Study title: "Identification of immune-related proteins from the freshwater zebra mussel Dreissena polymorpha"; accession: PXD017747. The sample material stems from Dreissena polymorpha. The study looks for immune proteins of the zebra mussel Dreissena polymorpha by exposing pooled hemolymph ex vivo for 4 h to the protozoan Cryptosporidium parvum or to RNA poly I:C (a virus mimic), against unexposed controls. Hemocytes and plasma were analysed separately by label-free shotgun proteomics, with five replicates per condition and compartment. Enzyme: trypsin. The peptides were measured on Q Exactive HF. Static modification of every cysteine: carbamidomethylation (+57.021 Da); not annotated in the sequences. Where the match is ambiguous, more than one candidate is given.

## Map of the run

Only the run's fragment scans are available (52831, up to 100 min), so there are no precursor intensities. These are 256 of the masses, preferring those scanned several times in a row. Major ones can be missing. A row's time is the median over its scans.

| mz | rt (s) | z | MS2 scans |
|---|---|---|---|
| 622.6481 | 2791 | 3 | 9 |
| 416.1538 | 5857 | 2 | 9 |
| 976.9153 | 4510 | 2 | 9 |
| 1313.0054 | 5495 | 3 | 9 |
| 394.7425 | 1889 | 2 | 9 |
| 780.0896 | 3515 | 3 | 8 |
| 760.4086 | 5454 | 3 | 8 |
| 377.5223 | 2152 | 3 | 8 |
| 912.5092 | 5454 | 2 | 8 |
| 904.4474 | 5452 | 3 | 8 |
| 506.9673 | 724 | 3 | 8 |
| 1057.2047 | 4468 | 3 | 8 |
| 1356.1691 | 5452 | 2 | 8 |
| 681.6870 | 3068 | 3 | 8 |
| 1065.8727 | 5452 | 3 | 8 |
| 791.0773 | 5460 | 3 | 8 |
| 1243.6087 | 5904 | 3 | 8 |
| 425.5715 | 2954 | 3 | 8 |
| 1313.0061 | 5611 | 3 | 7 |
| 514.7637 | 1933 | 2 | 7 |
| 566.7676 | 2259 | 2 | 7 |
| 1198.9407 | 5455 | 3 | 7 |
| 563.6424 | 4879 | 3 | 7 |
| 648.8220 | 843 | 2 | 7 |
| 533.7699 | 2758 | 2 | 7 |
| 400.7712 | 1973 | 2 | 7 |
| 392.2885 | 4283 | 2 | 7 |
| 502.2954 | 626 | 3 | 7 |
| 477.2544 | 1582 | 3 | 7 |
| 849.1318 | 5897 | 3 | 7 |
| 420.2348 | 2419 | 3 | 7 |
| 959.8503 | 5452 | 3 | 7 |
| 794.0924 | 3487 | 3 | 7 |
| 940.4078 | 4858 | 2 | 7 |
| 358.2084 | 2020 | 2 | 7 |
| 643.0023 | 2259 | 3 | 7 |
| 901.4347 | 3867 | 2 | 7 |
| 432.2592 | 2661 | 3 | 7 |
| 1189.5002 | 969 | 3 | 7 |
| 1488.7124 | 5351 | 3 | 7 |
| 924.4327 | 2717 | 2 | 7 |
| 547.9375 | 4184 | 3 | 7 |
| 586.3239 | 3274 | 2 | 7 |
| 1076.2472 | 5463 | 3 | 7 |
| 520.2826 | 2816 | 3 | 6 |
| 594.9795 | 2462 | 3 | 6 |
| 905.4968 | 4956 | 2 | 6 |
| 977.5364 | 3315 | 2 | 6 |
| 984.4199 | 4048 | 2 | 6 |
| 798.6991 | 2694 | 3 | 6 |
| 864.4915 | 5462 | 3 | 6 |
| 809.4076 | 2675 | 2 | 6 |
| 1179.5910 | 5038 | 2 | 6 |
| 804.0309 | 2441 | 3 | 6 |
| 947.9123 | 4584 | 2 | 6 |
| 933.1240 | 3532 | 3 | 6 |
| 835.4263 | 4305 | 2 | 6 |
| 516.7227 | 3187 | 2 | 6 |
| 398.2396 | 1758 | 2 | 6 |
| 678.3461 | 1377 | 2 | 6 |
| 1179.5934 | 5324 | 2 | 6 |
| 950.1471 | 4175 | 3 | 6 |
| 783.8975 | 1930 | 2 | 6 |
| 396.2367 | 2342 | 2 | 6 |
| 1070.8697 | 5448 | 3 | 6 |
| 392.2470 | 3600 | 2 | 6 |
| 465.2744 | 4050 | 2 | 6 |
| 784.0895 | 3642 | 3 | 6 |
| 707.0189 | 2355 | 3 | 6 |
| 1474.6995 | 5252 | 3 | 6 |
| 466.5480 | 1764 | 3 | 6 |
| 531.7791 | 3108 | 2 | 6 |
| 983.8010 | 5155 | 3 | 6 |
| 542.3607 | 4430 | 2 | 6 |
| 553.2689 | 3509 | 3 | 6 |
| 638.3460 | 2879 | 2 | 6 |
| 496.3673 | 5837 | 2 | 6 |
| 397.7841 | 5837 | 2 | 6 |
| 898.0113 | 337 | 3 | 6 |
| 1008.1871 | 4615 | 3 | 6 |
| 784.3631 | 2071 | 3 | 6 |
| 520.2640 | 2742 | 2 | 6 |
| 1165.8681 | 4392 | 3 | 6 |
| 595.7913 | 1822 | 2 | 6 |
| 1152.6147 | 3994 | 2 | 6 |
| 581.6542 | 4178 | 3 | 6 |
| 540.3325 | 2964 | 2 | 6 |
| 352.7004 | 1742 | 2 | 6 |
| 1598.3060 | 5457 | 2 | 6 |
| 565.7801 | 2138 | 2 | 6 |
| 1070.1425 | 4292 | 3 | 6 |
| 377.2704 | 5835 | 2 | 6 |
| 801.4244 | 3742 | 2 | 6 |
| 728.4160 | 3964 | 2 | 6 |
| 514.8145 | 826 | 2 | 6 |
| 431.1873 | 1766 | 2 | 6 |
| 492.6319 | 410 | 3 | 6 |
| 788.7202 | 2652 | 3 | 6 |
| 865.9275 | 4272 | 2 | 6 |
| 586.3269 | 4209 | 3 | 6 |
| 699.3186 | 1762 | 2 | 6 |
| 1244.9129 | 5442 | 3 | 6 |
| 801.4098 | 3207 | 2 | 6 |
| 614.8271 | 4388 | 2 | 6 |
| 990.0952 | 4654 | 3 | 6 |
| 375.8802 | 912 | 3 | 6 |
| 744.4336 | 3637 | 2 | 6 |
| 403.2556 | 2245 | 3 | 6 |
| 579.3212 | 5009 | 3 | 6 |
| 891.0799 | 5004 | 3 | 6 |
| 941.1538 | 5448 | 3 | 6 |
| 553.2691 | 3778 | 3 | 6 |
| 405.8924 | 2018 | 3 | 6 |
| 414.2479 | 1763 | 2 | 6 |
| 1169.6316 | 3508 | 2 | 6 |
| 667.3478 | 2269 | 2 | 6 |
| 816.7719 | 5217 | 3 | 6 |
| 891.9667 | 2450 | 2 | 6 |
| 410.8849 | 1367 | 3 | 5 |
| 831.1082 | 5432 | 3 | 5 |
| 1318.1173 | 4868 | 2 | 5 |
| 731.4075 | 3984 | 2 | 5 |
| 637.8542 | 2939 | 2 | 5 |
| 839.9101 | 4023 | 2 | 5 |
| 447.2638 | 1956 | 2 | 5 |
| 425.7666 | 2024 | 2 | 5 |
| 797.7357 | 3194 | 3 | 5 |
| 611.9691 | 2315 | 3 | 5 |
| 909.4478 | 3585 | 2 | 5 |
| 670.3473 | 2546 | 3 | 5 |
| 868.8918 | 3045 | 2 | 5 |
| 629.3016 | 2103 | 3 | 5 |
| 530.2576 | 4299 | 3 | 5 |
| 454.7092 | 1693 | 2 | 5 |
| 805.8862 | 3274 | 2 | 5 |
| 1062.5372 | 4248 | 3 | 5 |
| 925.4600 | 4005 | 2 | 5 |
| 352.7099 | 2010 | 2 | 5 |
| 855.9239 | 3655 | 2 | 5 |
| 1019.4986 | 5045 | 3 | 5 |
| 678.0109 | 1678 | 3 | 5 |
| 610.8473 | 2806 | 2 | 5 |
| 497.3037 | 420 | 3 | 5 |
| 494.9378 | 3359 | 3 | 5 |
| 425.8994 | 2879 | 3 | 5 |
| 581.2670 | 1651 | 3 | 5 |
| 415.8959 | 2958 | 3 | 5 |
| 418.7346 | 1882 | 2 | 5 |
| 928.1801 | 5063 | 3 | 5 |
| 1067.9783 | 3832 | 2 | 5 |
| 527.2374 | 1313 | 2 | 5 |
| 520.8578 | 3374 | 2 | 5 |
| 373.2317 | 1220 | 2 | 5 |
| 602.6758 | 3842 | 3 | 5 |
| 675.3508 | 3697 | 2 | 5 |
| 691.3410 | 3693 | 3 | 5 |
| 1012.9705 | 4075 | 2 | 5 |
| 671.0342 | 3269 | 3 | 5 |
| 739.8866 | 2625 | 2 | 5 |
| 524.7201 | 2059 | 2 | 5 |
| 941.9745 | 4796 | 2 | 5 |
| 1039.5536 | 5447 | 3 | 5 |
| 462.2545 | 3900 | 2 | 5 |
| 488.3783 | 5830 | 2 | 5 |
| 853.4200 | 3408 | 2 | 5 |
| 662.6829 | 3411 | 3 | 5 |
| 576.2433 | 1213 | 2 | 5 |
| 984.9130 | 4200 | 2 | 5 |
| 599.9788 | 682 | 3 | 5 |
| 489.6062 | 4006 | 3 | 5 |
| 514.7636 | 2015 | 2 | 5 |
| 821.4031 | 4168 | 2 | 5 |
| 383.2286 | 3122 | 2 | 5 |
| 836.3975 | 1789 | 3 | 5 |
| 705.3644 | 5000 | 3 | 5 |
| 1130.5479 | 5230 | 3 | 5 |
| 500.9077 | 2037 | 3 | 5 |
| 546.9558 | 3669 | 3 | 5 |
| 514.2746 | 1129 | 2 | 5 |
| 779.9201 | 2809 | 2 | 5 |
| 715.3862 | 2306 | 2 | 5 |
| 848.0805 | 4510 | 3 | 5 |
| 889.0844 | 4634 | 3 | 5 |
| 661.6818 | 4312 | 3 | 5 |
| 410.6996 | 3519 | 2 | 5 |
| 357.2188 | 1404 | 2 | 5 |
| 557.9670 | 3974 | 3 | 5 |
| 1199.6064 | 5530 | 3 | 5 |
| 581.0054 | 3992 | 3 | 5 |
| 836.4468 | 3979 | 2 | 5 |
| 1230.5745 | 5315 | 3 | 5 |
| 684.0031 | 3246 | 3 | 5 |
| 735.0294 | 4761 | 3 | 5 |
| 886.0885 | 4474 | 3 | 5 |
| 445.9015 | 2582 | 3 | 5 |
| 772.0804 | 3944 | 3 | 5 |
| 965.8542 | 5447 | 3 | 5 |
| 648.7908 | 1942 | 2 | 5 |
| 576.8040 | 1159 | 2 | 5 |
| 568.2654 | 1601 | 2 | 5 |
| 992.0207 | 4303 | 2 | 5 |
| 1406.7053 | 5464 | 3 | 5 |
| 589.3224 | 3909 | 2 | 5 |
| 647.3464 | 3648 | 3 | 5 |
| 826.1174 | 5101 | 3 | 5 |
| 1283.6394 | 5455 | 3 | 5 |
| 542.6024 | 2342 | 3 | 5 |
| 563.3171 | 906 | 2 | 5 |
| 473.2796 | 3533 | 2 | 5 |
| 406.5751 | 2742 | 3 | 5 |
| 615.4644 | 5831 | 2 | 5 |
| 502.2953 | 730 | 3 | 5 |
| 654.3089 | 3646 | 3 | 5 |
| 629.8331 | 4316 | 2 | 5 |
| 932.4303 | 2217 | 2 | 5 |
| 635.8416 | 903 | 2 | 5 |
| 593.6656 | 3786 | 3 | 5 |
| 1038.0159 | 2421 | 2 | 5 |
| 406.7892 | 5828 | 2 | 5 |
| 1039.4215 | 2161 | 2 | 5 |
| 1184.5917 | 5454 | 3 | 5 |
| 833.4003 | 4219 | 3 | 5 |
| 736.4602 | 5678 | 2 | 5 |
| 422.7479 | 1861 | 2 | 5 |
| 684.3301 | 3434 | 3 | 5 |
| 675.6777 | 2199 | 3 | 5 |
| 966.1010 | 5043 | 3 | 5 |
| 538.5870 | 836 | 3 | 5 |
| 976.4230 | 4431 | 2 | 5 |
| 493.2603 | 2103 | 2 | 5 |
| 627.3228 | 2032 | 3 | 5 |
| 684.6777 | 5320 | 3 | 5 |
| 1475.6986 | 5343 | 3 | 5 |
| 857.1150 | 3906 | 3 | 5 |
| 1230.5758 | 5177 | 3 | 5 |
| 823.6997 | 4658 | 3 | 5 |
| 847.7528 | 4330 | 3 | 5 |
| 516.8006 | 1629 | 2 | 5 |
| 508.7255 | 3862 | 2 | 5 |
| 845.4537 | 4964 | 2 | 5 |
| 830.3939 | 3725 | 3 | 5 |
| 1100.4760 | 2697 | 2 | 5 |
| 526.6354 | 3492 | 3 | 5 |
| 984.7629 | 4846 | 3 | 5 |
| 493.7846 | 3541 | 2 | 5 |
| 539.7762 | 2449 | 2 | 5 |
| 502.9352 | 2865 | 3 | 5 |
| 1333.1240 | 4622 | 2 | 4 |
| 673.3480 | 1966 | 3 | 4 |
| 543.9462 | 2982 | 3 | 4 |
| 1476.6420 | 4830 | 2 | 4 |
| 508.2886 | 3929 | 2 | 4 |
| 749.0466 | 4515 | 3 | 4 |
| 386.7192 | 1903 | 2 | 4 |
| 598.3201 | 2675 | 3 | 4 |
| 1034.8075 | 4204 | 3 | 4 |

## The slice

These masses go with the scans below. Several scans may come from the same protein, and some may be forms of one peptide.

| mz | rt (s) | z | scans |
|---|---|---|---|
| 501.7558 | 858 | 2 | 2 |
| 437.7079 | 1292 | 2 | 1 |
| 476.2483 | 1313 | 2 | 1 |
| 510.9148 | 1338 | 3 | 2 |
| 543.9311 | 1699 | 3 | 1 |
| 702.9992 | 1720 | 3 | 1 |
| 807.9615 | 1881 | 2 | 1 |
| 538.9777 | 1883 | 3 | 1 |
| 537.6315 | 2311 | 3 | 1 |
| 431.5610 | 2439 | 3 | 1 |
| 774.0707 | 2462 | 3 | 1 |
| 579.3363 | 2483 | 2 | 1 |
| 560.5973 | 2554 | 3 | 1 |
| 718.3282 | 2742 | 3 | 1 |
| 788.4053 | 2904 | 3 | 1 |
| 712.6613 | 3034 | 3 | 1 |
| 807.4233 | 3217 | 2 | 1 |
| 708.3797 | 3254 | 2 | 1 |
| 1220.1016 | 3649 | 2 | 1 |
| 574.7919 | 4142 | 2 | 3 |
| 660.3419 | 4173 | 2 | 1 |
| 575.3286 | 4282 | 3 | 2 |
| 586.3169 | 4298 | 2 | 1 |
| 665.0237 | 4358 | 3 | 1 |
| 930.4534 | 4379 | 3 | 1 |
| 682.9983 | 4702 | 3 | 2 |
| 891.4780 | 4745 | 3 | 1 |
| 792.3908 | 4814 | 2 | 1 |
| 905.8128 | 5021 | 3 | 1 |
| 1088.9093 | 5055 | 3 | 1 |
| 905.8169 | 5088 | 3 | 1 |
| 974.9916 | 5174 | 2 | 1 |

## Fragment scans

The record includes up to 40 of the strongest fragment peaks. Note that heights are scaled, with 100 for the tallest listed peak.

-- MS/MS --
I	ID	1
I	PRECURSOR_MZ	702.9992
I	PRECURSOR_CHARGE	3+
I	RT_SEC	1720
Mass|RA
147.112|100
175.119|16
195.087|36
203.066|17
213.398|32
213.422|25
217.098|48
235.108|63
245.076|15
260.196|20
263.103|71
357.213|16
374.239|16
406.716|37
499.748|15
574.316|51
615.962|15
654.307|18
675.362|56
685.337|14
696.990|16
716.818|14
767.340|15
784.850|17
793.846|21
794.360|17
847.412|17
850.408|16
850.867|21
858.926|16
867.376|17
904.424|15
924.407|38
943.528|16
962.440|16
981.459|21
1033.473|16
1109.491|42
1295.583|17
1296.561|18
ID: FDEGKNRFDGEHTAENLK
Match probability: 99%
Alternatives: none
From: Protein disulfide-isomerase (DPMN_032325, A0A9D4M3R1)
Assigned peaks: 147.112 is y1, 235.108 is a2, 245.076 is internal-DE, 260.196 is y2, 263.103 is b2, 357.213 is y3-NH3, 374.239 is y3, 406.716 is y7 2+, 499.748 is y9 2+, 574.316 is y5, 675.362 is y6, 696.990 is p-H2O 3+, 716.818 is b12 2+, 767.340 is b13 2+, 793.846 is b14-H2O 2+, 794.360 is b14-NH3 2+, 847.412 is b7, 867.376 is b15 2+, 924.407 is b16 2+, 981.459 is y9-NH3, 1109.491 is b9, 1295.583 is b11

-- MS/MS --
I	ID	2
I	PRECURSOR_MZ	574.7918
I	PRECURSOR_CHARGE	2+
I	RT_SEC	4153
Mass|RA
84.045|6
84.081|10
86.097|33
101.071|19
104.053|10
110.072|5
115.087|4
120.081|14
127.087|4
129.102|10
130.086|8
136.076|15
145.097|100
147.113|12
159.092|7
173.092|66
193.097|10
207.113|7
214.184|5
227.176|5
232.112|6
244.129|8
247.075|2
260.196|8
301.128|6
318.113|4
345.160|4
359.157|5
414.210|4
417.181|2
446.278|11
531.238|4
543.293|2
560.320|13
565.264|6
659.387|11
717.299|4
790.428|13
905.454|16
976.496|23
ID: TAADMVNWLK
Match probability: 99%
Alternatives: none
From: Protein disulfide-isomerase (DPMN_032325, A0A9D4M3R1)
Assigned peaks: 84.081 is imm K-NH3, 86.097 is imm L/I, 104.053 is imm M, 129.102 is y1-H2O, 130.086 is y1-NH3, 145.097 is a2, 147.113 is y1, 159.092 is imm W, 173.092 is b2, 244.129 is b3, 247.075 is internal-DM, 260.196 is y2, 301.128 is internal-NW, 318.113 is internal-ADM, 345.160 is internal-MVN, 359.157 is b4, 417.181 is internal-ADMV, 446.278 is y3, 531.238 is internal-MVNW, 543.293 is y4-NH3, 560.320 is y4, 659.387 is y5, 790.428 is y6, 905.454 is y7, 976.496 is y8

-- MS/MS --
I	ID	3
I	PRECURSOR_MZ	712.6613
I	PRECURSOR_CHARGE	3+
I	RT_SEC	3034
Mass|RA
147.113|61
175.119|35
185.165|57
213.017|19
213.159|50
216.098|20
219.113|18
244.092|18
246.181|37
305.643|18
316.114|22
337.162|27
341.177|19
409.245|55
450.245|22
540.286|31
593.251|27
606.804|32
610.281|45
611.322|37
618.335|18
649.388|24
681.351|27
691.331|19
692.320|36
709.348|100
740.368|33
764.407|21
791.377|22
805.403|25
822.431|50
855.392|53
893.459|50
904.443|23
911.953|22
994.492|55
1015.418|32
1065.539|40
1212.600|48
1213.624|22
ID: QAHLCVLANNCDEAMYVK
Match probability: 99%
Alternatives: none
From: 40S ribosomal protein S12 (DPMN_089879, A0A9D4KXU1)
Assigned peaks: 147.113 is y1, 185.165 is internal-VL-CO, 213.159 is internal-VL, 246.181 is y2, 305.643 is b5 2+, 316.114 is internal-DEA, 337.162 is b3, 409.245 is y3, 450.245 is b4, 540.286 is y4, 593.251 is b5-NH3, 610.281 is b5, 611.322 is y5, 681.351 is a6, 691.331 is b6-H2O, 692.320 is b6-NH3, 709.348 is b6, 740.368 is y6, 805.403 is b7-NH3, 822.431 is b7, 855.392 is y7, 893.459 is b8, 1015.418 is y8

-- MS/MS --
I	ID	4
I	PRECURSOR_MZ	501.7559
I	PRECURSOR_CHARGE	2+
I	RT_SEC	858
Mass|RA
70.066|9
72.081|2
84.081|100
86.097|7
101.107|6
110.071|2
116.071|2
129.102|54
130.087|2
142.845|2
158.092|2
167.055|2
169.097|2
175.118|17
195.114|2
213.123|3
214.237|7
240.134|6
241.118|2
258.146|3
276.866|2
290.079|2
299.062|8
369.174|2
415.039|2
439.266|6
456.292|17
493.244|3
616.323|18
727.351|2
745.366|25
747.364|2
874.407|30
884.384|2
ID: KEECPAIR
Match probability: 99%
Alternatives: none
From: Protein disulfide-isomerase (DPMN_032325, A0A9D4M3R1)
Assigned peaks: 70.066 is imm P, 84.081 is imm K-NH3, 86.097 is imm L/I, 101.107 is a1, 158.092 is y1-NH3, 169.097 is internal-PA, 175.118 is y1, 240.134 is b2-H2O, 241.118 is b2-NH3, 258.146 is b2, 290.079 is internal-EC, 369.174 is b3-H2O, 439.266 is y4-NH3, 456.292 is y4, 493.244 is p-NH3 2+, 616.323 is y5, 727.351 is y6-H2O, 745.366 is y6, 874.407 is y7

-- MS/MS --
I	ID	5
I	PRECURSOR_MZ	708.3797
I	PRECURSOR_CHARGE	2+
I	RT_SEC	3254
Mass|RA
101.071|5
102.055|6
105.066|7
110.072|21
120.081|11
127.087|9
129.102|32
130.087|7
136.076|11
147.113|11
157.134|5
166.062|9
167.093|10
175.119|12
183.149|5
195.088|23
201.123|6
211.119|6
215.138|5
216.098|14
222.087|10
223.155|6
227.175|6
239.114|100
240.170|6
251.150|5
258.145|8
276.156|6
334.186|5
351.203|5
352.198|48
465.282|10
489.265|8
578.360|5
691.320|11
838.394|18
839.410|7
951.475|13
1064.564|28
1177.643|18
ID: THILLFSDNVEK
Match probability: 99%
Alternatives: none
From: Protein disulfide-isomerase (DPMN_032325, A0A9D4M3R1)
Assigned peaks: 102.055 is imm E, 110.072 is imm H, 120.081 is imm F, 129.102 is y1-H2O, 130.087 is y1-NH3, 147.113 is y1, 211.119 is a2, 223.155 is internal-HI-CO, 227.175 is internal-IL, 239.114 is b2, 251.150 is internal-HI, 258.145 is y2-H2O, 276.156 is y2, 334.186 is b3-H2O, 352.198 is b3, 465.282 is b4, 489.265 is y4, 578.360 is b5, 691.320 is y6, 838.394 is y7, 951.475 is y8, 1064.564 is y9, 1177.643 is y10

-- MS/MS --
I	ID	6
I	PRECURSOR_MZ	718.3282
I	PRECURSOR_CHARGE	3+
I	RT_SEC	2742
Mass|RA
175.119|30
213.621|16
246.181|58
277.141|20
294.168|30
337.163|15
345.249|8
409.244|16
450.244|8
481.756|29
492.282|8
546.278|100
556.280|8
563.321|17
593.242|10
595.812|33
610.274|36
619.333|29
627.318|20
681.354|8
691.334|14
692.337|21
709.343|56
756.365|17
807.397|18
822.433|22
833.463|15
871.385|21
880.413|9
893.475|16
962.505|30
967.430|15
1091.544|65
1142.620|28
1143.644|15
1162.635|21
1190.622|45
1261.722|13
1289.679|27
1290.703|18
ID: QAHLCVLANNCDEAM[+15.9949]YVK at M+1
Match probability: 98%
Alternatives: none
From: 40S ribosomal protein S12 (DPMN_089879, A0A9D4KXU1)
Assigned peaks: 246.181 is y2, 337.163 is b3, 409.244 is y3, 450.244 is b4, 492.282 is y4-CH4SO, 556.280 is y4, 563.321 is y5-CH4SO, 593.242 is b5-NH3, 610.274 is b5, 627.318 is y5, 681.354 is a6, 691.334 is b6-H2O, 692.337 is b6-H2O isotope, 709.343 is b6, 756.365 is y6, 822.433 is b7, 871.385 is y7, 893.475 is b8

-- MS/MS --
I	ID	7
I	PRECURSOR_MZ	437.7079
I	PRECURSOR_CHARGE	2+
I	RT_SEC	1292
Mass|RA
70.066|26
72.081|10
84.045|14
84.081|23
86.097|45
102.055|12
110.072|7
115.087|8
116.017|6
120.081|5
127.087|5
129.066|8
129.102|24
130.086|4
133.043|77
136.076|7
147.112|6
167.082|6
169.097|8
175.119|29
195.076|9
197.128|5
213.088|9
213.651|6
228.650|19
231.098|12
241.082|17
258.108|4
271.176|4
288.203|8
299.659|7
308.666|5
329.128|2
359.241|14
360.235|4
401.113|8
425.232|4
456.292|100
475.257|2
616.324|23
Against scan 4, the neutral mass is about 128.10 Da lighter. The peaks in common include that scan's y1, y4 and y5.
ID: EECPAIR
Match probability: 99%
Alternatives: none
From: Protein disulfide-isomerase (DPMN_032325, A0A9D4M3R1)
Assigned peaks: 70.066 is imm P, 84.045 is imm E-H2O, 86.097 is imm L/I, 102.055 is a1, 133.043 is imm C(cam), 169.097 is internal-PA, 175.119 is y1, 228.650 is y4 2+, 231.098 is a2, 241.082 is b2-H2O, 271.176 is y2-NH3, 288.203 is y2, 308.666 is y5 2+, 329.128 is internal-CPA, 359.241 is y3, 401.113 is b3-H2O, 456.292 is y4, 616.324 is y5

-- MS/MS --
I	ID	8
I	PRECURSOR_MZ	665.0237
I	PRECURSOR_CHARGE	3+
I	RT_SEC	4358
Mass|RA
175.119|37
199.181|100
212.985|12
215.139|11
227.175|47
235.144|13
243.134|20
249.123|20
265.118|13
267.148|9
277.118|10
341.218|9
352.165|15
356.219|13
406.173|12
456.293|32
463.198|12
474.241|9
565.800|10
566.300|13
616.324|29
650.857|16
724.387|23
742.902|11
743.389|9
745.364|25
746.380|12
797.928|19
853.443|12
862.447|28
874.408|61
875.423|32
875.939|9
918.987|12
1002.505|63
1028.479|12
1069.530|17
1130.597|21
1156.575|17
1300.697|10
ID: not identified

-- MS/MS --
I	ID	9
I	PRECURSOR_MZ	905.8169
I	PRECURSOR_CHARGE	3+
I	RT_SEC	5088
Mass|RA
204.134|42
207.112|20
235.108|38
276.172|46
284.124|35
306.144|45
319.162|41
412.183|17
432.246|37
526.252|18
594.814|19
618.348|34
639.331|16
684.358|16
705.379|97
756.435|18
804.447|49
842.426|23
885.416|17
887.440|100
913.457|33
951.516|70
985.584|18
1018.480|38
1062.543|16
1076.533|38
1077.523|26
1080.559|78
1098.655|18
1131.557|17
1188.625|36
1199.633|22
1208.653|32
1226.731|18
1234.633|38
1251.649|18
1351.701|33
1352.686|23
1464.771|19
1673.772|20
ID: FKPEKTDLSAAYIK[+43.0058]EFVSSVLDGK
Match probability: 90%
Alternatives: none
From: Protein disulfide-isomerase (DPMN_032325, A0A9D4M3R1)
Assigned peaks: 204.134 is y2, 207.112 is internal-AY-CO, 235.108 is internal-AY, 276.172 is b2, 306.144 is internal-AAY, 319.162 is y3, 432.246 is y4, 594.814 is b11 2+, 618.348 is y6, 684.358 is internal-PEKTDL, 705.379 is y7, 804.447 is y8, 951.516 is y9, 1062.543 is y10-H2O, 1080.559 is y10, 1188.625 is b11, 1234.633 is y11-NH3, 1251.649 is y11, 1351.701 is b12, 1464.771 is b13

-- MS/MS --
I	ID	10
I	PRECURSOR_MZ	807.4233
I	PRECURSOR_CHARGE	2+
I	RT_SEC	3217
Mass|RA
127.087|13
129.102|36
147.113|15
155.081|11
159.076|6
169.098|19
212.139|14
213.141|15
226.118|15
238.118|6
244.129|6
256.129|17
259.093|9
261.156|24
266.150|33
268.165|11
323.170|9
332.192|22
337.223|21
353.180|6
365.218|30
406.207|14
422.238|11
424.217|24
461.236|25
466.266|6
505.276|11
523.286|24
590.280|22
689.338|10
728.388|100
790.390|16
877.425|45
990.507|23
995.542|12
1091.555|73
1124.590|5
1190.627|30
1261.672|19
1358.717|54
ID: TGPPAVTLSTVEEANK
Match probability: 99%
Alternatives: none
From: Protein disulfide-isomerase (DPMN_032325, A0A9D4M3R1)
Assigned peaks: 127.087 is internal-GP-CO, 129.102 is y1-H2O, 147.113 is y1, 155.081 is internal-GP, 159.076 is b2, 169.098 is internal-PA, 238.118 is b3-H2O, 244.129 is y2-NH3, 256.129 is b3, 259.093 is internal-EE, 261.156 is y2, 266.150 is internal-PPA, 268.165 is internal-PAV, 323.170 is internal-GPPA, 332.192 is y3, 353.180 is b4, 365.218 is internal-PPAV, 406.207 is b5-H2O, 424.217 is b5, 461.236 is y4, 466.266 is internal-PPAVT, 505.276 is b6-H2O, 523.286 is b6, 590.280 is y5, 689.338 is y6, 728.388 is y14 2+, 790.390 is y7, 877.425 is y8, 990.507 is y9, 1091.555 is y10, 1190.627 is y11, 1261.672 is y12, 1358.717 is y13

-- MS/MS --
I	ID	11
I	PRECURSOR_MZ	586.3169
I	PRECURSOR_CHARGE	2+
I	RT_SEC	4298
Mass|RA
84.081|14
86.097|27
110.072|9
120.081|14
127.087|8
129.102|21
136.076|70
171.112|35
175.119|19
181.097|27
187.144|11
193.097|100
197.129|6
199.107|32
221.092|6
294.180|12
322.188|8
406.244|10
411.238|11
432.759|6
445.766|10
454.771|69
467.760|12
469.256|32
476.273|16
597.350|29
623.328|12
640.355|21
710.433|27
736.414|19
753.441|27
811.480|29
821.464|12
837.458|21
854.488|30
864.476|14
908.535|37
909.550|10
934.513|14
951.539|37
ID: GYPTIK[+43.0058]FFR
Match probability: 90%
Alternatives: none
From: Protein disulfide-isomerase (DPMN_032325, A0A9D4M3R1)
Assigned peaks: 86.097 is imm L/I, 120.081 is imm F, 136.076 is imm Y, 171.112 is internal-PT-CO, 175.119 is y1, 181.097 is internal-PT-H2O, 193.097 is a2, 199.107 is internal-PT, 221.092 is b2, 322.188 is y2, 467.760 is y7-NH3 2+, 469.256 is y3, 476.273 is y7 2+, 623.328 is y4-NH3, 640.355 is y4, 736.414 is y5-NH3, 753.441 is y5, 837.458 is y6-NH3, 854.488 is y6, 934.513 is y7-NH3, 951.539 is y7

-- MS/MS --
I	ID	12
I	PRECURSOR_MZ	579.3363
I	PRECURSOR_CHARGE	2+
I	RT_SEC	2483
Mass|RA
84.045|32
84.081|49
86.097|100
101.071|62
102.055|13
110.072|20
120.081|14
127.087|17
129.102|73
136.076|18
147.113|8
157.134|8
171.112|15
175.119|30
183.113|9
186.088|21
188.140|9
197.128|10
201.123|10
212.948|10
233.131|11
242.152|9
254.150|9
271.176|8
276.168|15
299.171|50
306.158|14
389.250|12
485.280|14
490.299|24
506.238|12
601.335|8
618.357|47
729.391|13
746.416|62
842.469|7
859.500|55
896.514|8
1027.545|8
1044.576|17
ID: LGQLQQTLTR
Match probability: 99%
Alternatives: none
From: Aminoacyl tRNA synthase complex-interacting multifunctional protein 2 (DPMN_160499, A0A9D4ERC1)
Assigned peaks: 84.045 is imm Q-NH3, 86.097 is imm L/I, 101.071 is imm Q, 171.112 is b2, 175.119 is y1, 186.088 is internal-GQ, 242.152 is internal-QL, 271.176 is a3, 276.168 is y2, 299.171 is b3, 389.250 is y3, 485.280 is y8-H2O 2+, 490.299 is y4, 601.335 is y5-NH3, 618.357 is y5, 729.391 is y6-NH3, 746.416 is y6, 842.469 is y7-NH3, 859.500 is y7, 1027.545 is y9-NH3, 1044.576 is y9

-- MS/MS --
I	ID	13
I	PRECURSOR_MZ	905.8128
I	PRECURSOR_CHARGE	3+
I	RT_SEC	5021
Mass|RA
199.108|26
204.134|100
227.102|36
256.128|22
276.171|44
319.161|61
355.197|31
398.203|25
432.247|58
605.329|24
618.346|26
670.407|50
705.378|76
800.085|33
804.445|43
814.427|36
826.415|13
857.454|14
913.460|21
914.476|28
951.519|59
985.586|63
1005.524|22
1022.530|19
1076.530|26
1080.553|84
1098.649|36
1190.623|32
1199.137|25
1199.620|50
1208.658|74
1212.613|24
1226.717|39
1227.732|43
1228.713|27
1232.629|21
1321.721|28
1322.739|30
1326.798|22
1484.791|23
Same precursor as scan 9. A modification may sit on another residue here, which would move the fragments between the two sites. Recurring here: that scan's y2, y3, y4, y6, y7, y8, y9 and y10.
ID: FKPEK[+43.0058]TDLSAAYIKEFVSSVLDGK
Match probability: 80%
Alternatives: FK[+43.0058]PEKTDLSAAYIKEFVSSVLDGK, probability 5%
The site of the modification is ambiguous.
From: Protein disulfide-isomerase (DPMN_032325, A0A9D4M3R1)
Assigned peaks (first sequence): 199.108 is internal-PE-CO, 204.134 is y2, 227.102 is internal-PE, 276.171 is b2, 319.161 is y3, 355.197 is internal-KPE, 398.203 is internal-PEK[+43.0058], 432.247 is y4, 618.346 is y6, 705.378 is y7, 804.445 is y8, 857.454 is y16 2+, 951.519 is y9, 1080.553 is y10, 1199.137 is b21 2+, 1208.658 is y11, 1321.721 is y12, 1484.791 is y13

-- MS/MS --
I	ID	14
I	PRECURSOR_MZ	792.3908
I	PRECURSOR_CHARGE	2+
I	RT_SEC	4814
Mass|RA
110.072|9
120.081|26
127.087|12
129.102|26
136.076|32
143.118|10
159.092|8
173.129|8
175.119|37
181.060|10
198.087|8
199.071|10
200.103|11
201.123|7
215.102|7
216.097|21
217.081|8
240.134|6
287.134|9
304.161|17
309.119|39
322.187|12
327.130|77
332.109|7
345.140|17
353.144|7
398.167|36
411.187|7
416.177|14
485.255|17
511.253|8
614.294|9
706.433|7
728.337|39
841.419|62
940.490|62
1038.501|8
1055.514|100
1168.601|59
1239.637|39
ID: ESQALDVLNEYFR
Match probability: 99%
Alternatives: none
From: 40S ribosomal protein S12 (DPMN_089879, A0A9D4KXU1)
Assigned peaks: 120.081 is imm F, 136.076 is imm Y, 175.119 is y1, 198.087 is internal-SQ-H2O, 199.071 is b2-H2O, 200.103 is internal-QA, 215.102 is internal-DV, 216.097 is internal-SQ, 217.081 is b2, 287.134 is internal-SQA, 322.187 is y2, 327.130 is b3-H2O, 345.140 is b3, 398.167 is b4-H2O, 416.177 is b4, 485.255 is y3, 511.253 is b5-H2O, 614.294 is y4, 728.337 is y5, 841.419 is y6, 940.490 is y7, 1055.514 is y8, 1168.601 is y9, 1239.637 is y10

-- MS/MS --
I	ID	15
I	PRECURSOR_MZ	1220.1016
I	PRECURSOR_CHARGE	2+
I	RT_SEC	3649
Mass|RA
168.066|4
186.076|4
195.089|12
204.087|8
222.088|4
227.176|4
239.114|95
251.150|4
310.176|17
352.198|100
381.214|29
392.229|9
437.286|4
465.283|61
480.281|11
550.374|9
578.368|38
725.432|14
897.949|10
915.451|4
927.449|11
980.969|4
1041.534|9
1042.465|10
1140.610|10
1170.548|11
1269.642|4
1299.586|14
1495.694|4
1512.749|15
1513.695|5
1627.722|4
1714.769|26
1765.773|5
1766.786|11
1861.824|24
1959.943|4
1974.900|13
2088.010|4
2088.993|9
Relative to scan 5, the neutral mass is about 1023.44 Da heavier. Shared peaks include scan 5's b2, b3, b4 and b5. Shifted by that mass: scan 5's y1 to 1170.548 (y10 here), y2 to 1299.586 (y11 here), y6 to 1714.769 (y15 here), y7 to 1861.824 (y16 here), y8 to 1974.900 (y17 here).
ID: THILLFSDNVEKDSDNMVAYK
Match probability: 99%
Alternatives: none
From: Protein disulfide-isomerase (DPMN_032325, A0A9D4M3R1)
Assigned peaks: 227.176 is internal-IL, 239.114 is b2, 251.150 is internal-HI, 310.176 is y2, 352.198 is b3, 381.214 is y3, 437.286 is a4, 465.283 is b4, 480.281 is y4, 550.374 is a5, 578.368 is b5, 725.432 is b6, 1041.534 is b9, 1042.465 is y9, 1140.610 is b10, 1170.548 is y10, 1269.642 is b11, 1299.586 is y11, 1495.694 is y13-NH3, 1512.749 is b13, 1627.722 is y14, 1714.769 is y15, 1861.824 is y16, 1959.943 is b17, 1974.900 is y17, 2088.010 is y18

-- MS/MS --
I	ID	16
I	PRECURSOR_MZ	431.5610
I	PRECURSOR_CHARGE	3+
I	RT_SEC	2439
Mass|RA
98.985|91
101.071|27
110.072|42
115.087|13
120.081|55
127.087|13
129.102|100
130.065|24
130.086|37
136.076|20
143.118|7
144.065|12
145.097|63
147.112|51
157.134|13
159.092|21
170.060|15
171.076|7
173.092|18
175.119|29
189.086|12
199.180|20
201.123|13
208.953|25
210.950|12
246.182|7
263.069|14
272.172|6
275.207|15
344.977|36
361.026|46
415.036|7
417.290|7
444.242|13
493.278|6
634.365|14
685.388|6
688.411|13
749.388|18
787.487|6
ID: TAADM[+15.9949]VNWLKK
Match probability: 99%
Alternatives: none
From: Protein disulfide-isomerase (DPMN_032325, A0A9D4M3R1)
Assigned peaks: 129.102 is y1-H2O, 130.086 is y1-NH3, 145.097 is a2, 147.112 is y1, 159.092 is imm W, 173.092 is b2, 275.207 is y2, 688.411 is y5, 787.487 is y6

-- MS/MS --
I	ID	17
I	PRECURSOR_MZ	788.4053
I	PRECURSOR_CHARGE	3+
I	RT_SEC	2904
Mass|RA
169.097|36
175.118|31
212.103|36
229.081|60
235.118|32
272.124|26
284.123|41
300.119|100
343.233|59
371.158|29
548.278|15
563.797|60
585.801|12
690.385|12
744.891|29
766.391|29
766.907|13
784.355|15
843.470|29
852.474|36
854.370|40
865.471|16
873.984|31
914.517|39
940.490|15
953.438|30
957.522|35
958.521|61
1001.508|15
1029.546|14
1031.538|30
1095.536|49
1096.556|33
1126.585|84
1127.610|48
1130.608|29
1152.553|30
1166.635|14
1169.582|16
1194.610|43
ID: unassigned

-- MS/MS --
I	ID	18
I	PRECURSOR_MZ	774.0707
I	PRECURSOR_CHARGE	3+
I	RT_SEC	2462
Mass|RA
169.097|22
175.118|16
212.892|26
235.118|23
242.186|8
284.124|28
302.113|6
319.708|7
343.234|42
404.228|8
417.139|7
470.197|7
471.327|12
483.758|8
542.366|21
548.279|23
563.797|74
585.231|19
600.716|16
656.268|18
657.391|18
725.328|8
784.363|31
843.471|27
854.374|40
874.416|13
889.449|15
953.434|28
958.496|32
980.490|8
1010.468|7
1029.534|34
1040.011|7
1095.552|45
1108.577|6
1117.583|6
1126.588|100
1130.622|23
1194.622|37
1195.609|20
ID: IKPHLM[+15.9949]TEEVPADWDAKPVK
Match probability: 99%
Alternatives: none
From: Protein disulfide-isomerase (DPMN_032325, A0A9D4M3R1)
Assigned peaks: 169.097 is internal-PA, 235.118 is internal-PH, 242.186 is b2, 284.124 is internal-PAD, 302.113 is internal-DW, 343.234 is y3, 417.139 is internal-DWD, 471.327 is y4, 483.758 is b8 2+, 542.366 is y5, 548.279 is b9 2+, 563.797 is y10 2+, 585.231 is internal-PADWD, 656.268 is internal-PADWDA, 657.391 is y6, 725.328 is internal-PHLM[+15.9949]TE, 843.471 is y7, 958.496 is y8, 980.490 is b17-H2O 2+, 1029.534 is y9, 1040.011 is y18 2+, 1095.552 is b9, 1108.577 is y10-H2O, 1126.588 is y10, 1130.622 is b10-CH4SO, 1194.622 is b10

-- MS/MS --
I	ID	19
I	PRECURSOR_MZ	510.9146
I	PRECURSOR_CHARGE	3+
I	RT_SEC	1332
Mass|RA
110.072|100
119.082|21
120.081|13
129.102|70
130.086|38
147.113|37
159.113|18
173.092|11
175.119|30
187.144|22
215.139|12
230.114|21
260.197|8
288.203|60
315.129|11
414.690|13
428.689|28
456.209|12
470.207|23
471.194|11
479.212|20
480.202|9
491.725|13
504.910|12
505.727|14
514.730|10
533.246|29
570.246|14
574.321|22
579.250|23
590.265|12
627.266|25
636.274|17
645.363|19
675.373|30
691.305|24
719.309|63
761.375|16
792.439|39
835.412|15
Against scan 1, this peptide measures about 576.25 Da lighter. Recurring here: scan 1's y1, y2, y5 and y6. Moved by the same mass, divided by the ion's charge: that scan's b9 to 533.246 (b4 here), b12 2+ to 428.689 (b7 2+ here), b13 2+ to 479.212 (b8 2+ here), b15 2+ to 579.250 (b10 2+ here), b16 2+ to 636.274 (b11 2+ here).
ID: NRFDGEHTAENLK
Match probability: 99%
Alternatives: none
From: Protein disulfide-isomerase (DPMN_032325, A0A9D4M3R1)
Assigned peaks: 110.072 is imm H, 120.081 is imm F, 129.102 is y1-H2O, 130.086 is y1-NH3, 147.113 is y1, 173.092 is internal-TA, 260.197 is y2, 315.129 is internal-AEN, 428.689 is b7 2+, 470.207 is b8-H2O 2+, 479.212 is b8 2+, 504.910 is p-H2O 3+, 505.727 is b9-H2O 2+, 514.730 is b9 2+, 533.246 is b4, 570.246 is b10-H2O 2+, 574.321 is y5, 579.250 is b10 2+, 590.265 is b5, 627.266 is b11-H2O 2+, 636.274 is b11 2+, 675.373 is y6, 719.309 is b6

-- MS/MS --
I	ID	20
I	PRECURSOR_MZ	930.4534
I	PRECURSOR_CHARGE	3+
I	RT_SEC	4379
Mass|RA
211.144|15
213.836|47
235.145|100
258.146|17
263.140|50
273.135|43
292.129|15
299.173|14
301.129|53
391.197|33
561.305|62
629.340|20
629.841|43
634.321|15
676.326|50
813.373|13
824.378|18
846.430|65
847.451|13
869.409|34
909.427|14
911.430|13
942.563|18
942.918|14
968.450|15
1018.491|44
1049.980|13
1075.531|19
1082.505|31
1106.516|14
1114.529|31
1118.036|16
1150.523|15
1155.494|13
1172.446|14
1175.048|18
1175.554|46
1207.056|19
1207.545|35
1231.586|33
ID: VYLNAETLM[+15.9949]LNIQDEEFDRSSER at M+1
Match probability: 80%
Alternatives: none
From: Uncharacterized protein (DPMN_130407, A0A9D4H4M4), if the peptide is right
Assigned peaks: 235.145 is a2, 263.140 is b2, 299.173 is internal-LNA, 391.197 is y3, 561.305 is b5, 634.321 is y5, 869.409 is y14 2+, 942.918 is y15 2+, 1049.980 is y17 2+, 1114.529 is y18 2+, 1175.048 is y20-CH4SO 2+, 1175.554 is y20-CH4SO 2+ isotope, 1207.056 is y20 2+

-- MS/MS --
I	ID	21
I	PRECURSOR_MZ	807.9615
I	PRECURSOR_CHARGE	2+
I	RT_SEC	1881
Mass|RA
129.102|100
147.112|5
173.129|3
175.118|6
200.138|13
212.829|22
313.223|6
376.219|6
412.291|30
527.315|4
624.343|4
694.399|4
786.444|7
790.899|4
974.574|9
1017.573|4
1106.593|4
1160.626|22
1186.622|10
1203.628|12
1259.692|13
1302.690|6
ID: LAKVDATIQQK[+43.0058]SAAK
Match probability: 35%
Alternatives: none
From: Protein disulfide-isomerase (DPMN_032325, A0A9D4M3R1), if the peptide is right
Assigned peaks: 129.102 is y1-H2O, 147.112 is y1, 200.138 is y2-H2O, 313.223 is b3, 376.219 is y4, 412.291 is b4, 527.315 is b5, 1017.573 is y9, 1186.622 is y11-NH3, 1203.628 is y11, 1302.690 is y12

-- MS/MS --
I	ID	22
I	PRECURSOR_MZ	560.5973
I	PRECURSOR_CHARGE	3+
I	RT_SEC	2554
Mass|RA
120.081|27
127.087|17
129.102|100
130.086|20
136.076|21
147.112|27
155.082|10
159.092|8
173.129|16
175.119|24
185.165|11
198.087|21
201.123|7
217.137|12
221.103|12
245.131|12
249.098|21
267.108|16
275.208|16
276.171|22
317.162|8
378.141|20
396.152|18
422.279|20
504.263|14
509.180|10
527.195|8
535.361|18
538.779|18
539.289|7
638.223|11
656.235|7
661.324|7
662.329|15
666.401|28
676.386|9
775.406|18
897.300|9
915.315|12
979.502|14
ID: EHEMESDGVMLFKK
Match probability: 99%
Alternatives: none
From: Protein disulfide-isomerase (DPMN_032325, A0A9D4M3R1)
Assigned peaks: 120.081 is imm F, 129.102 is y1-H2O, 130.086 is y1-NH3, 147.112 is y1, 217.137 is internal-ML-CO, 245.131 is internal-ML, 249.098 is b2-H2O, 267.108 is b2, 275.208 is y2, 276.171 is internal-FK, 378.141 is b3-H2O, 396.152 is b3, 422.279 is y3, 504.263 is y9-NH3 2+, 509.180 is b4-H2O, 527.195 is b4, 535.361 is y4, 638.223 is b5-H2O, 656.235 is b5, 666.401 is y5, 897.300 is b8-H2O, 915.315 is b8

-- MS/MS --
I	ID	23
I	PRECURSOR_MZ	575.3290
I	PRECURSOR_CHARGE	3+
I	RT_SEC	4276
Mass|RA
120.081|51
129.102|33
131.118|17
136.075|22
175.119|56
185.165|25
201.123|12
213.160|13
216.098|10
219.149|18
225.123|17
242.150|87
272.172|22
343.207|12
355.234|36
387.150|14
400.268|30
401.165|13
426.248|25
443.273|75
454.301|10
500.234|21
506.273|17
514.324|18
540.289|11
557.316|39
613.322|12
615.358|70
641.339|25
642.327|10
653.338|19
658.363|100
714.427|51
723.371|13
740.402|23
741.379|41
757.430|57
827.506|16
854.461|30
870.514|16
ID: QQGVLQSLLNPKSPSK
Match probability: 30%
Alternatives: none
From: t-SNARE coiled-coil homology domain-containing protein (DPMN_147856, A0A9D4FCW0), if the peptide is right
Assigned peaks: 129.102 is y1-H2O, 723.371 is b7-H2O, 740.402 is y7-NH3, 741.379 is b7, 757.430 is y7, 854.461 is b8, 870.514 is y8

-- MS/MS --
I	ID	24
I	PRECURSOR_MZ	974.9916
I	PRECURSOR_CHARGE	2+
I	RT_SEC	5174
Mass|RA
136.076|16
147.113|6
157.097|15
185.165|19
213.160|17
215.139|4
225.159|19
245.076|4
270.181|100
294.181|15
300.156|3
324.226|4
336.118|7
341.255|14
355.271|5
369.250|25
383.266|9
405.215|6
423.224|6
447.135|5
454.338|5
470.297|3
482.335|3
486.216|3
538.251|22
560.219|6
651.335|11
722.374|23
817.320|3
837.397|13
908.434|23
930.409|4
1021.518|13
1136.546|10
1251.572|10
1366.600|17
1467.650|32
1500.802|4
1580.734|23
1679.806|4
ID: GVLVLTDDDIADAIDEFK
Match probability: 99%
Alternatives: none
From: Protein disulfide-isomerase (DPMN_032325, A0A9D4M3R1)
Assigned peaks: 147.113 is y1, 157.097 is b2, 185.165 is internal-VL-CO, 213.160 is internal-VL, 215.139 is internal-LT, 245.076 is internal-DE, 270.181 is b3, 294.181 is y2, 300.156 is internal-DIA, 341.255 is a4, 369.250 is b4, 405.215 is y3-H2O, 423.224 is y3, 447.135 is internal-TDDD, 454.338 is a5, 482.335 is b5, 538.251 is y4, 651.335 is y5, 722.374 is y6, 837.397 is y7, 908.434 is y8, 1021.518 is y9, 1136.546 is y10, 1251.572 is y11, 1366.600 is y12, 1467.650 is y13, 1580.734 is y14, 1679.806 is y15

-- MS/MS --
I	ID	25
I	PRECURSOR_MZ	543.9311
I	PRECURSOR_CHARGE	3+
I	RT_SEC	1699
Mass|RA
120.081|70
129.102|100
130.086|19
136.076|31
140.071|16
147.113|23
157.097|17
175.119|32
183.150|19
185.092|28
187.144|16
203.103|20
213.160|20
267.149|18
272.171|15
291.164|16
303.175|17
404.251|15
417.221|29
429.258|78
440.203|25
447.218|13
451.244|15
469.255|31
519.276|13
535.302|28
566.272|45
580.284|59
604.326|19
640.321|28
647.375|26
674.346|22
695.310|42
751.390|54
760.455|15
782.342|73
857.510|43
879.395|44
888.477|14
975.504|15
ID: FFRN[+0.9840]GKPSDYNAGR
Match probability: 95%
Alternatives: none
From: Protein disulfide-isomerase (DPMN_032325, A0A9D4M3R1)
Assigned peaks: 120.081 is imm F, 136.076 is imm Y, 157.097 is internal-PS-CO, 175.119 is y1, 185.092 is internal-PS, 267.149 is a2, 303.175 is y3, 417.221 is y4, 440.203 is y8 2+, 451.244 is b3, 566.272 is b4, 580.284 is y5, 695.310 is y6, 751.390 is b6, 782.342 is y7, 879.395 is y8

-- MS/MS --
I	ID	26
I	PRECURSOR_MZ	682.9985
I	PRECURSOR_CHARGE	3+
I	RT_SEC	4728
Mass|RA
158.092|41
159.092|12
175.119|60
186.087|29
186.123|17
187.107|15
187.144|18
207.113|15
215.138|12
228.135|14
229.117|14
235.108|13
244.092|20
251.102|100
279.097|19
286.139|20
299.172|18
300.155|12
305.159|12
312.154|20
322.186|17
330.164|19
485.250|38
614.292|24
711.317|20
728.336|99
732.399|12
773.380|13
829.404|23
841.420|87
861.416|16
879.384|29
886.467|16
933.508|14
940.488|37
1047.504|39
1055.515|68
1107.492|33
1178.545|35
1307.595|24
Compared with scan 14, this peptide measures about 463.21 Da heavier. Recurring here: that scan's y1, y2, y3, y4, y5, y6, y7 and y8. Moved by the same mass: that scan's b4 to 879.384 (b8 here).
ID: DYGKESQALDVLNEYFR
Match probability: 99%
Alternatives: none
From: 40S ribosomal protein S12 (DPMN_089879, A0A9D4KXU1)
Assigned peaks: 158.092 is y1-NH3, 175.119 is y1, 186.123 is internal-GK, 228.135 is internal-LN, 229.117 is internal-LD, 244.092 is internal-NE, 251.102 is a2, 279.097 is b2, 300.155 is internal-ALD, 305.159 is y2-NH3, 322.186 is y2, 485.250 is y3, 614.292 is y4, 728.336 is y5, 841.420 is y6, 879.384 is b8, 940.488 is y7, 1055.515 is y8, 1107.492 is b10

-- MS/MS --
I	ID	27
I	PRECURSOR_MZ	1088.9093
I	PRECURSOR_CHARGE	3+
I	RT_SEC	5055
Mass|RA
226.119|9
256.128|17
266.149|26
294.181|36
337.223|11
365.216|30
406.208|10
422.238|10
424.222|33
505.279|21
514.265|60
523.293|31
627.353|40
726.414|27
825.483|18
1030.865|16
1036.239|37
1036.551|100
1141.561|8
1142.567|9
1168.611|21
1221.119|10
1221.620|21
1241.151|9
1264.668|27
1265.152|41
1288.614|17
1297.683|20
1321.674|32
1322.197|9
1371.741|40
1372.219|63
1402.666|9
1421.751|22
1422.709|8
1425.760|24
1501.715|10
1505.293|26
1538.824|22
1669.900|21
Against scan 10, the neutral mass is about 1650.87 Da heavier. Recurring here: scan 10's b3, b5 and b6.
ID: TGPPAVTLSTVEEANKMIEKDEVVVIGYFK
Match probability: 90%
Alternatives: none
From: Protein disulfide-isomerase (DPMN_032325, A0A9D4M3R1)
Assigned peaks: 256.128 is b3, 266.149 is internal-PPA, 294.181 is y2, 365.216 is internal-PPAV, 406.208 is b5-H2O, 424.222 is b5, 505.279 is b6-H2O, 514.265 is y4, 523.293 is b6, 627.353 is y5, 726.414 is y6, 825.483 is y7, 1036.551 is y9-NH3, 1168.611 is y10, 1221.119 is y21 2+, 1221.620 is y21 2+ isotope, 1264.668 is y22 2+, 1371.741 is y24 2+, 1425.760 is y12, 1505.293 is y27 2+, 1538.824 is y13, 1669.900 is y14

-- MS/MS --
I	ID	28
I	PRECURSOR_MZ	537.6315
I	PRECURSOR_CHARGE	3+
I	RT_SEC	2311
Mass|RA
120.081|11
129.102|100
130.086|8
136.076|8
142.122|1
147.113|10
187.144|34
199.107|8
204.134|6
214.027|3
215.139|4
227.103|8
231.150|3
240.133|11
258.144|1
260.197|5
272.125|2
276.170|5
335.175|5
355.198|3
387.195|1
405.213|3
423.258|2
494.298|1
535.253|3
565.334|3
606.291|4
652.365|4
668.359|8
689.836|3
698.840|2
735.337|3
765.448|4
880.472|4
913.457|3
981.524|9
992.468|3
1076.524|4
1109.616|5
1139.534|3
ID: FKPEKTDLSAAYIK
Match probability: 99%
Alternatives: none
From: Protein disulfide-isomerase (DPMN_032325, A0A9D4M3R1)
Assigned peaks: 120.081 is imm F, 129.102 is y1-H2O, 130.086 is y1-NH3, 136.076 is imm Y, 147.113 is y1, 260.197 is y2, 276.170 is b2, 355.198 is internal-KPE, 423.258 is y3, 494.298 is y4, 565.334 is y5, 652.365 is y6, 668.359 is y12 2+, 765.448 is y7, 880.472 is y8, 981.524 is y9, 1109.616 is y10
Probably mixed in: TIEKFEKEAAEMGK (3+, m/z 537.61): 204.134 is y2, 215.139 is b2, 335.175 is y3, 535.253 is y5, 606.291 is y6, 735.337 is y7, 992.468 is y9, 1139.534 is y10

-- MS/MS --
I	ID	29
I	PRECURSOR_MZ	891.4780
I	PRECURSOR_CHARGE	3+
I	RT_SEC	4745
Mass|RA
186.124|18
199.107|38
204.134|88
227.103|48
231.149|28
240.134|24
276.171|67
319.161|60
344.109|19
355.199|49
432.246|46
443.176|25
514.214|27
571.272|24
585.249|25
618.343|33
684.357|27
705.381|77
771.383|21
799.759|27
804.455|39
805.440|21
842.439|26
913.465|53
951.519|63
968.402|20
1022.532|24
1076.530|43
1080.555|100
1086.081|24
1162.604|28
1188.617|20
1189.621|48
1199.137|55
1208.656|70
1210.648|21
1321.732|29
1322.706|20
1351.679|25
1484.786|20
Against scan 9, this peptide measures about 43.02 Da lighter. The peaks in common include that scan's y2, y3, y4, y6, y7, y8, y9 and y10. Moved by the same mass: scan 9's y11 to 1208.656.
ID: FKPEKTDLSAAYIKEFVSSVLDGK
Match probability: 99%
Alternatives: none
From: Protein disulfide-isomerase (DPMN_032325, A0A9D4M3R1)
Assigned peaks: 186.124 is y2-H2O, 199.107 is internal-PE-CO, 204.134 is y2, 227.103 is internal-PE, 276.171 is b2, 319.161 is y3, 355.199 is internal-KPE, 432.246 is y4, 571.272 is internal-PEKTD, 618.343 is y6, 684.357 is internal-PEKTDL, 705.381 is y7, 799.759 is y22 3+, 804.455 is y8, 805.440 is y15-NH3 2+, 951.519 is y9, 1080.555 is y10, 1086.081 is y20 2+, 1188.617 is b11, 1199.137 is y22 2+, 1208.656 is y11, 1321.732 is y12, 1351.679 is b12, 1484.786 is y13

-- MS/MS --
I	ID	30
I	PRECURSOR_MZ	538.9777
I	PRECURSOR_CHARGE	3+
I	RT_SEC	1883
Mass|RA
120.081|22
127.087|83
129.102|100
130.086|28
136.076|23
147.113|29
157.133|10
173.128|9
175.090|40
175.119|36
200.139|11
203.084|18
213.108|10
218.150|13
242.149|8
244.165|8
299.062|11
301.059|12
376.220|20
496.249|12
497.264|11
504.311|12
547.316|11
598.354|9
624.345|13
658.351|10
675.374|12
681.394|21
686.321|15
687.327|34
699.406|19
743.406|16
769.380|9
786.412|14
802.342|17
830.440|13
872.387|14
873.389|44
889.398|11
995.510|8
ID: LAKVDATIQQK[+43.0058]SAAK
Match probability: 90%
Alternatives: none
From: Protein disulfide-isomerase (DPMN_032325, A0A9D4M3R1)
Assigned peaks: 129.102 is y1-H2O, 130.086 is y1-NH3, 147.113 is y1, 157.133 is a2, 200.139 is y2-H2O, 218.150 is y2, 376.220 is y4, 547.316 is y5, 598.354 is b6, 658.351 is y6-NH3, 675.374 is y6, 681.394 is b7-H2O, 699.406 is b7, 786.412 is y7-NH3

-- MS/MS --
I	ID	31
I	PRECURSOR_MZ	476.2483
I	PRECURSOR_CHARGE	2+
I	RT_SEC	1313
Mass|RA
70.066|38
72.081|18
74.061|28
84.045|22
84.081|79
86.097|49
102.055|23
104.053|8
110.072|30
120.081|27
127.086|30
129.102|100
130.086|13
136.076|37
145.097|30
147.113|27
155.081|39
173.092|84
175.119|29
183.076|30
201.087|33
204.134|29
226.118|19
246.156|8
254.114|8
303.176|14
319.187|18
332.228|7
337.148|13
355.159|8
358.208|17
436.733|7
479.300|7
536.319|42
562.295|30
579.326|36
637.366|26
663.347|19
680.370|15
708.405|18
ID: none found

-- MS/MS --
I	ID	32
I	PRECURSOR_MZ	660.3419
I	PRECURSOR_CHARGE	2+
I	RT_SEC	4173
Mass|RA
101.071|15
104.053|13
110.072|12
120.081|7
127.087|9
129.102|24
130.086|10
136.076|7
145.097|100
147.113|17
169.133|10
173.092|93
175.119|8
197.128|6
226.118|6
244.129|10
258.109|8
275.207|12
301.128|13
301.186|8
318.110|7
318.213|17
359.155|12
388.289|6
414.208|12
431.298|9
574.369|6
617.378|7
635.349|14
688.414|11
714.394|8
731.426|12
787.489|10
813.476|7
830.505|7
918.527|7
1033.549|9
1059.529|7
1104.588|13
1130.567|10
Against scan 2, the neutral mass is about 171.10 Da heavier. The peaks in common include that scan's b2, b3, b4 and y1. Moved by the same mass: scan 2's y2 to 431.298 (y3 here), y3 to 617.378 (y4 here), y4 to 731.426 (y5 here).
ID: TAADMVNWLK[+43.0058]K
Match probability: 90%
Alternatives: none
From: Protein disulfide-isomerase (DPMN_032325, A0A9D4M3R1)
Assigned peaks: 104.053 is imm M, 129.102 is y1-H2O, 130.086 is y1-NH3, 145.097 is a2, 147.113 is y1, 173.092 is b2, 226.118 is b3-H2O, 244.129 is b3, 258.109 is internal-AAD, 301.128 is internal-NW, 301.186 is y2-NH3, 318.110 is internal-ADM, 318.213 is y2, 359.155 is b4, 431.298 is y3, 617.378 is y4, 714.394 is y5-NH3, 731.426 is y5, 1059.529 is y8-NH3, 1130.567 is y9-NH3

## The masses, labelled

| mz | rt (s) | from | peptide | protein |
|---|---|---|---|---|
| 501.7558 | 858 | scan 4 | KEECPAIR | Protein disulfide-isomerase (A0A9D4M3R1) |
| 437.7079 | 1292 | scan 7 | EECPAIR | Protein disulfide-isomerase (A0A9D4M3R1) |
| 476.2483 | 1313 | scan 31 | no label | - |
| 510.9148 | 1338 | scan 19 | NRFDGEHTAENLK | Protein disulfide-isomerase (A0A9D4M3R1) |
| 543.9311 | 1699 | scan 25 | FFRN[+0.9840]GKPSDYNAGR | Protein disulfide-isomerase (A0A9D4M3R1) |
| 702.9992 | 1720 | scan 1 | FDEGKNRFDGEHTAENLK | Protein disulfide-isomerase (A0A9D4M3R1) |
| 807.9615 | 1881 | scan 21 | LAKVDATIQQK[+43.0058]SAAK (only a guess) | Protein disulfide-isomerase (A0A9D4M3R1), if the peptide is right |
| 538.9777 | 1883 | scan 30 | LAKVDATIQQK[+43.0058]SAAK | Protein disulfide-isomerase (A0A9D4M3R1) |
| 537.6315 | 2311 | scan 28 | FKPEKTDLSAAYIK | Protein disulfide-isomerase (A0A9D4M3R1) |
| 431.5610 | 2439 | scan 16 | TAADM[+15.9949]VNWLKK | Protein disulfide-isomerase (A0A9D4M3R1) |
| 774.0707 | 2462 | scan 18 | IKPHLM[+15.9949]TEEVPADWDAKPVK | Protein disulfide-isomerase (A0A9D4M3R1) |
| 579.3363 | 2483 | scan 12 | LGQLQQTLTR | Aminoacyl tRNA synthase complex-interacting multifunctional protein 2 (A0A9D4ERC1) |
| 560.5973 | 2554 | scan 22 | EHEMESDGVMLFKK | Protein disulfide-isomerase (A0A9D4M3R1) |
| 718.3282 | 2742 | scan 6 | QAHLCVLANNCDEAM[+15.9949]YVK at M+1 | 40S ribosomal protein S12 (A0A9D4KXU1) |
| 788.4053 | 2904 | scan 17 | no label | - |
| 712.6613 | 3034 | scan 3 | QAHLCVLANNCDEAMYVK | 40S ribosomal protein S12 (A0A9D4KXU1) |
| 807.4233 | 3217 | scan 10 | TGPPAVTLSTVEEANK | Protein disulfide-isomerase (A0A9D4M3R1) |
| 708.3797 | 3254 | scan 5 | THILLFSDNVEK | Protein disulfide-isomerase (A0A9D4M3R1) |
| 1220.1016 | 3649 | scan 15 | THILLFSDNVEKDSDNMVAYK | Protein disulfide-isomerase (A0A9D4M3R1) |
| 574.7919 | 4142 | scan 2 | TAADMVNWLK | Protein disulfide-isomerase (A0A9D4M3R1) |
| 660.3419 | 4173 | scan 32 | TAADMVNWLK[+43.0058]K | Protein disulfide-isomerase (A0A9D4M3R1) |
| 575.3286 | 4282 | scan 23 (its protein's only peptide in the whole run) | QQGVLQSLLNPKSPSK (only a guess) | t-SNARE coiled-coil homology domain-containing protein (A0A9D4FCW0), if the peptide is right (rests on one peptide) |
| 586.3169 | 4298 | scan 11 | GYPTIK[+43.0058]FFR | Protein disulfide-isomerase (A0A9D4M3R1) |
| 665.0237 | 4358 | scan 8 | no label | - |
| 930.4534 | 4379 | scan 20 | VYLNAETLM[+15.9949]LNIQDEEFDRSSER at M+1 (uncertain) | Uncharacterized protein (A0A9D4H4M4), if the peptide is right |
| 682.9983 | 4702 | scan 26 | DYGKESQALDVLNEYFR | 40S ribosomal protein S12 (A0A9D4KXU1) |
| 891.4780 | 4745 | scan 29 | FKPEKTDLSAAYIKEFVSSVLDGK | Protein disulfide-isomerase (A0A9D4M3R1) |
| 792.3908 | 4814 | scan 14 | ESQALDVLNEYFR | 40S ribosomal protein S12 (A0A9D4KXU1) |
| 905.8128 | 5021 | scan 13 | FKPEK[+43.0058]TDLSAAYIKEFVSSVLDGK (site uncertain) | Protein disulfide-isomerase (A0A9D4M3R1) |
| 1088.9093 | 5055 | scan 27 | TGPPAVTLSTVEEANKMIEKDEVVVIGYFK | Protein disulfide-isomerase (A0A9D4M3R1) |
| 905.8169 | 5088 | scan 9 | FKPEKTDLSAAYIK[+43.0058]EFVSSVLDGK | Protein disulfide-isomerase (A0A9D4M3R1) |
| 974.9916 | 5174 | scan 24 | GVLVLTDDDIADAIDEFK | Protein disulfide-isomerase (A0A9D4M3R1) |

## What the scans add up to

- Scans 1, 2, 4, 5, 7, 9, 10, 11, 13, 15, 16, 18, 19, 22, 24, 25, 27, 28, 29, 30 and 32: 18 peptides of Protein disulfide-isomerase (DPMN_032325, A0A9D4M3R1). These scans cover residues 25-42, 79-93, 98-128, 130-159, 192-223, 252-272, 305-312 and 323-366 of its 505 residues. Scan 21 may belong here too.
- Scans 3, 6, 14 and 26: 3 peptides of 40S ribosomal protein S12 (DPMN_089879, A0A9D4KXU1). These scans cover residues 57-74 and 124-140 of its 143 residues.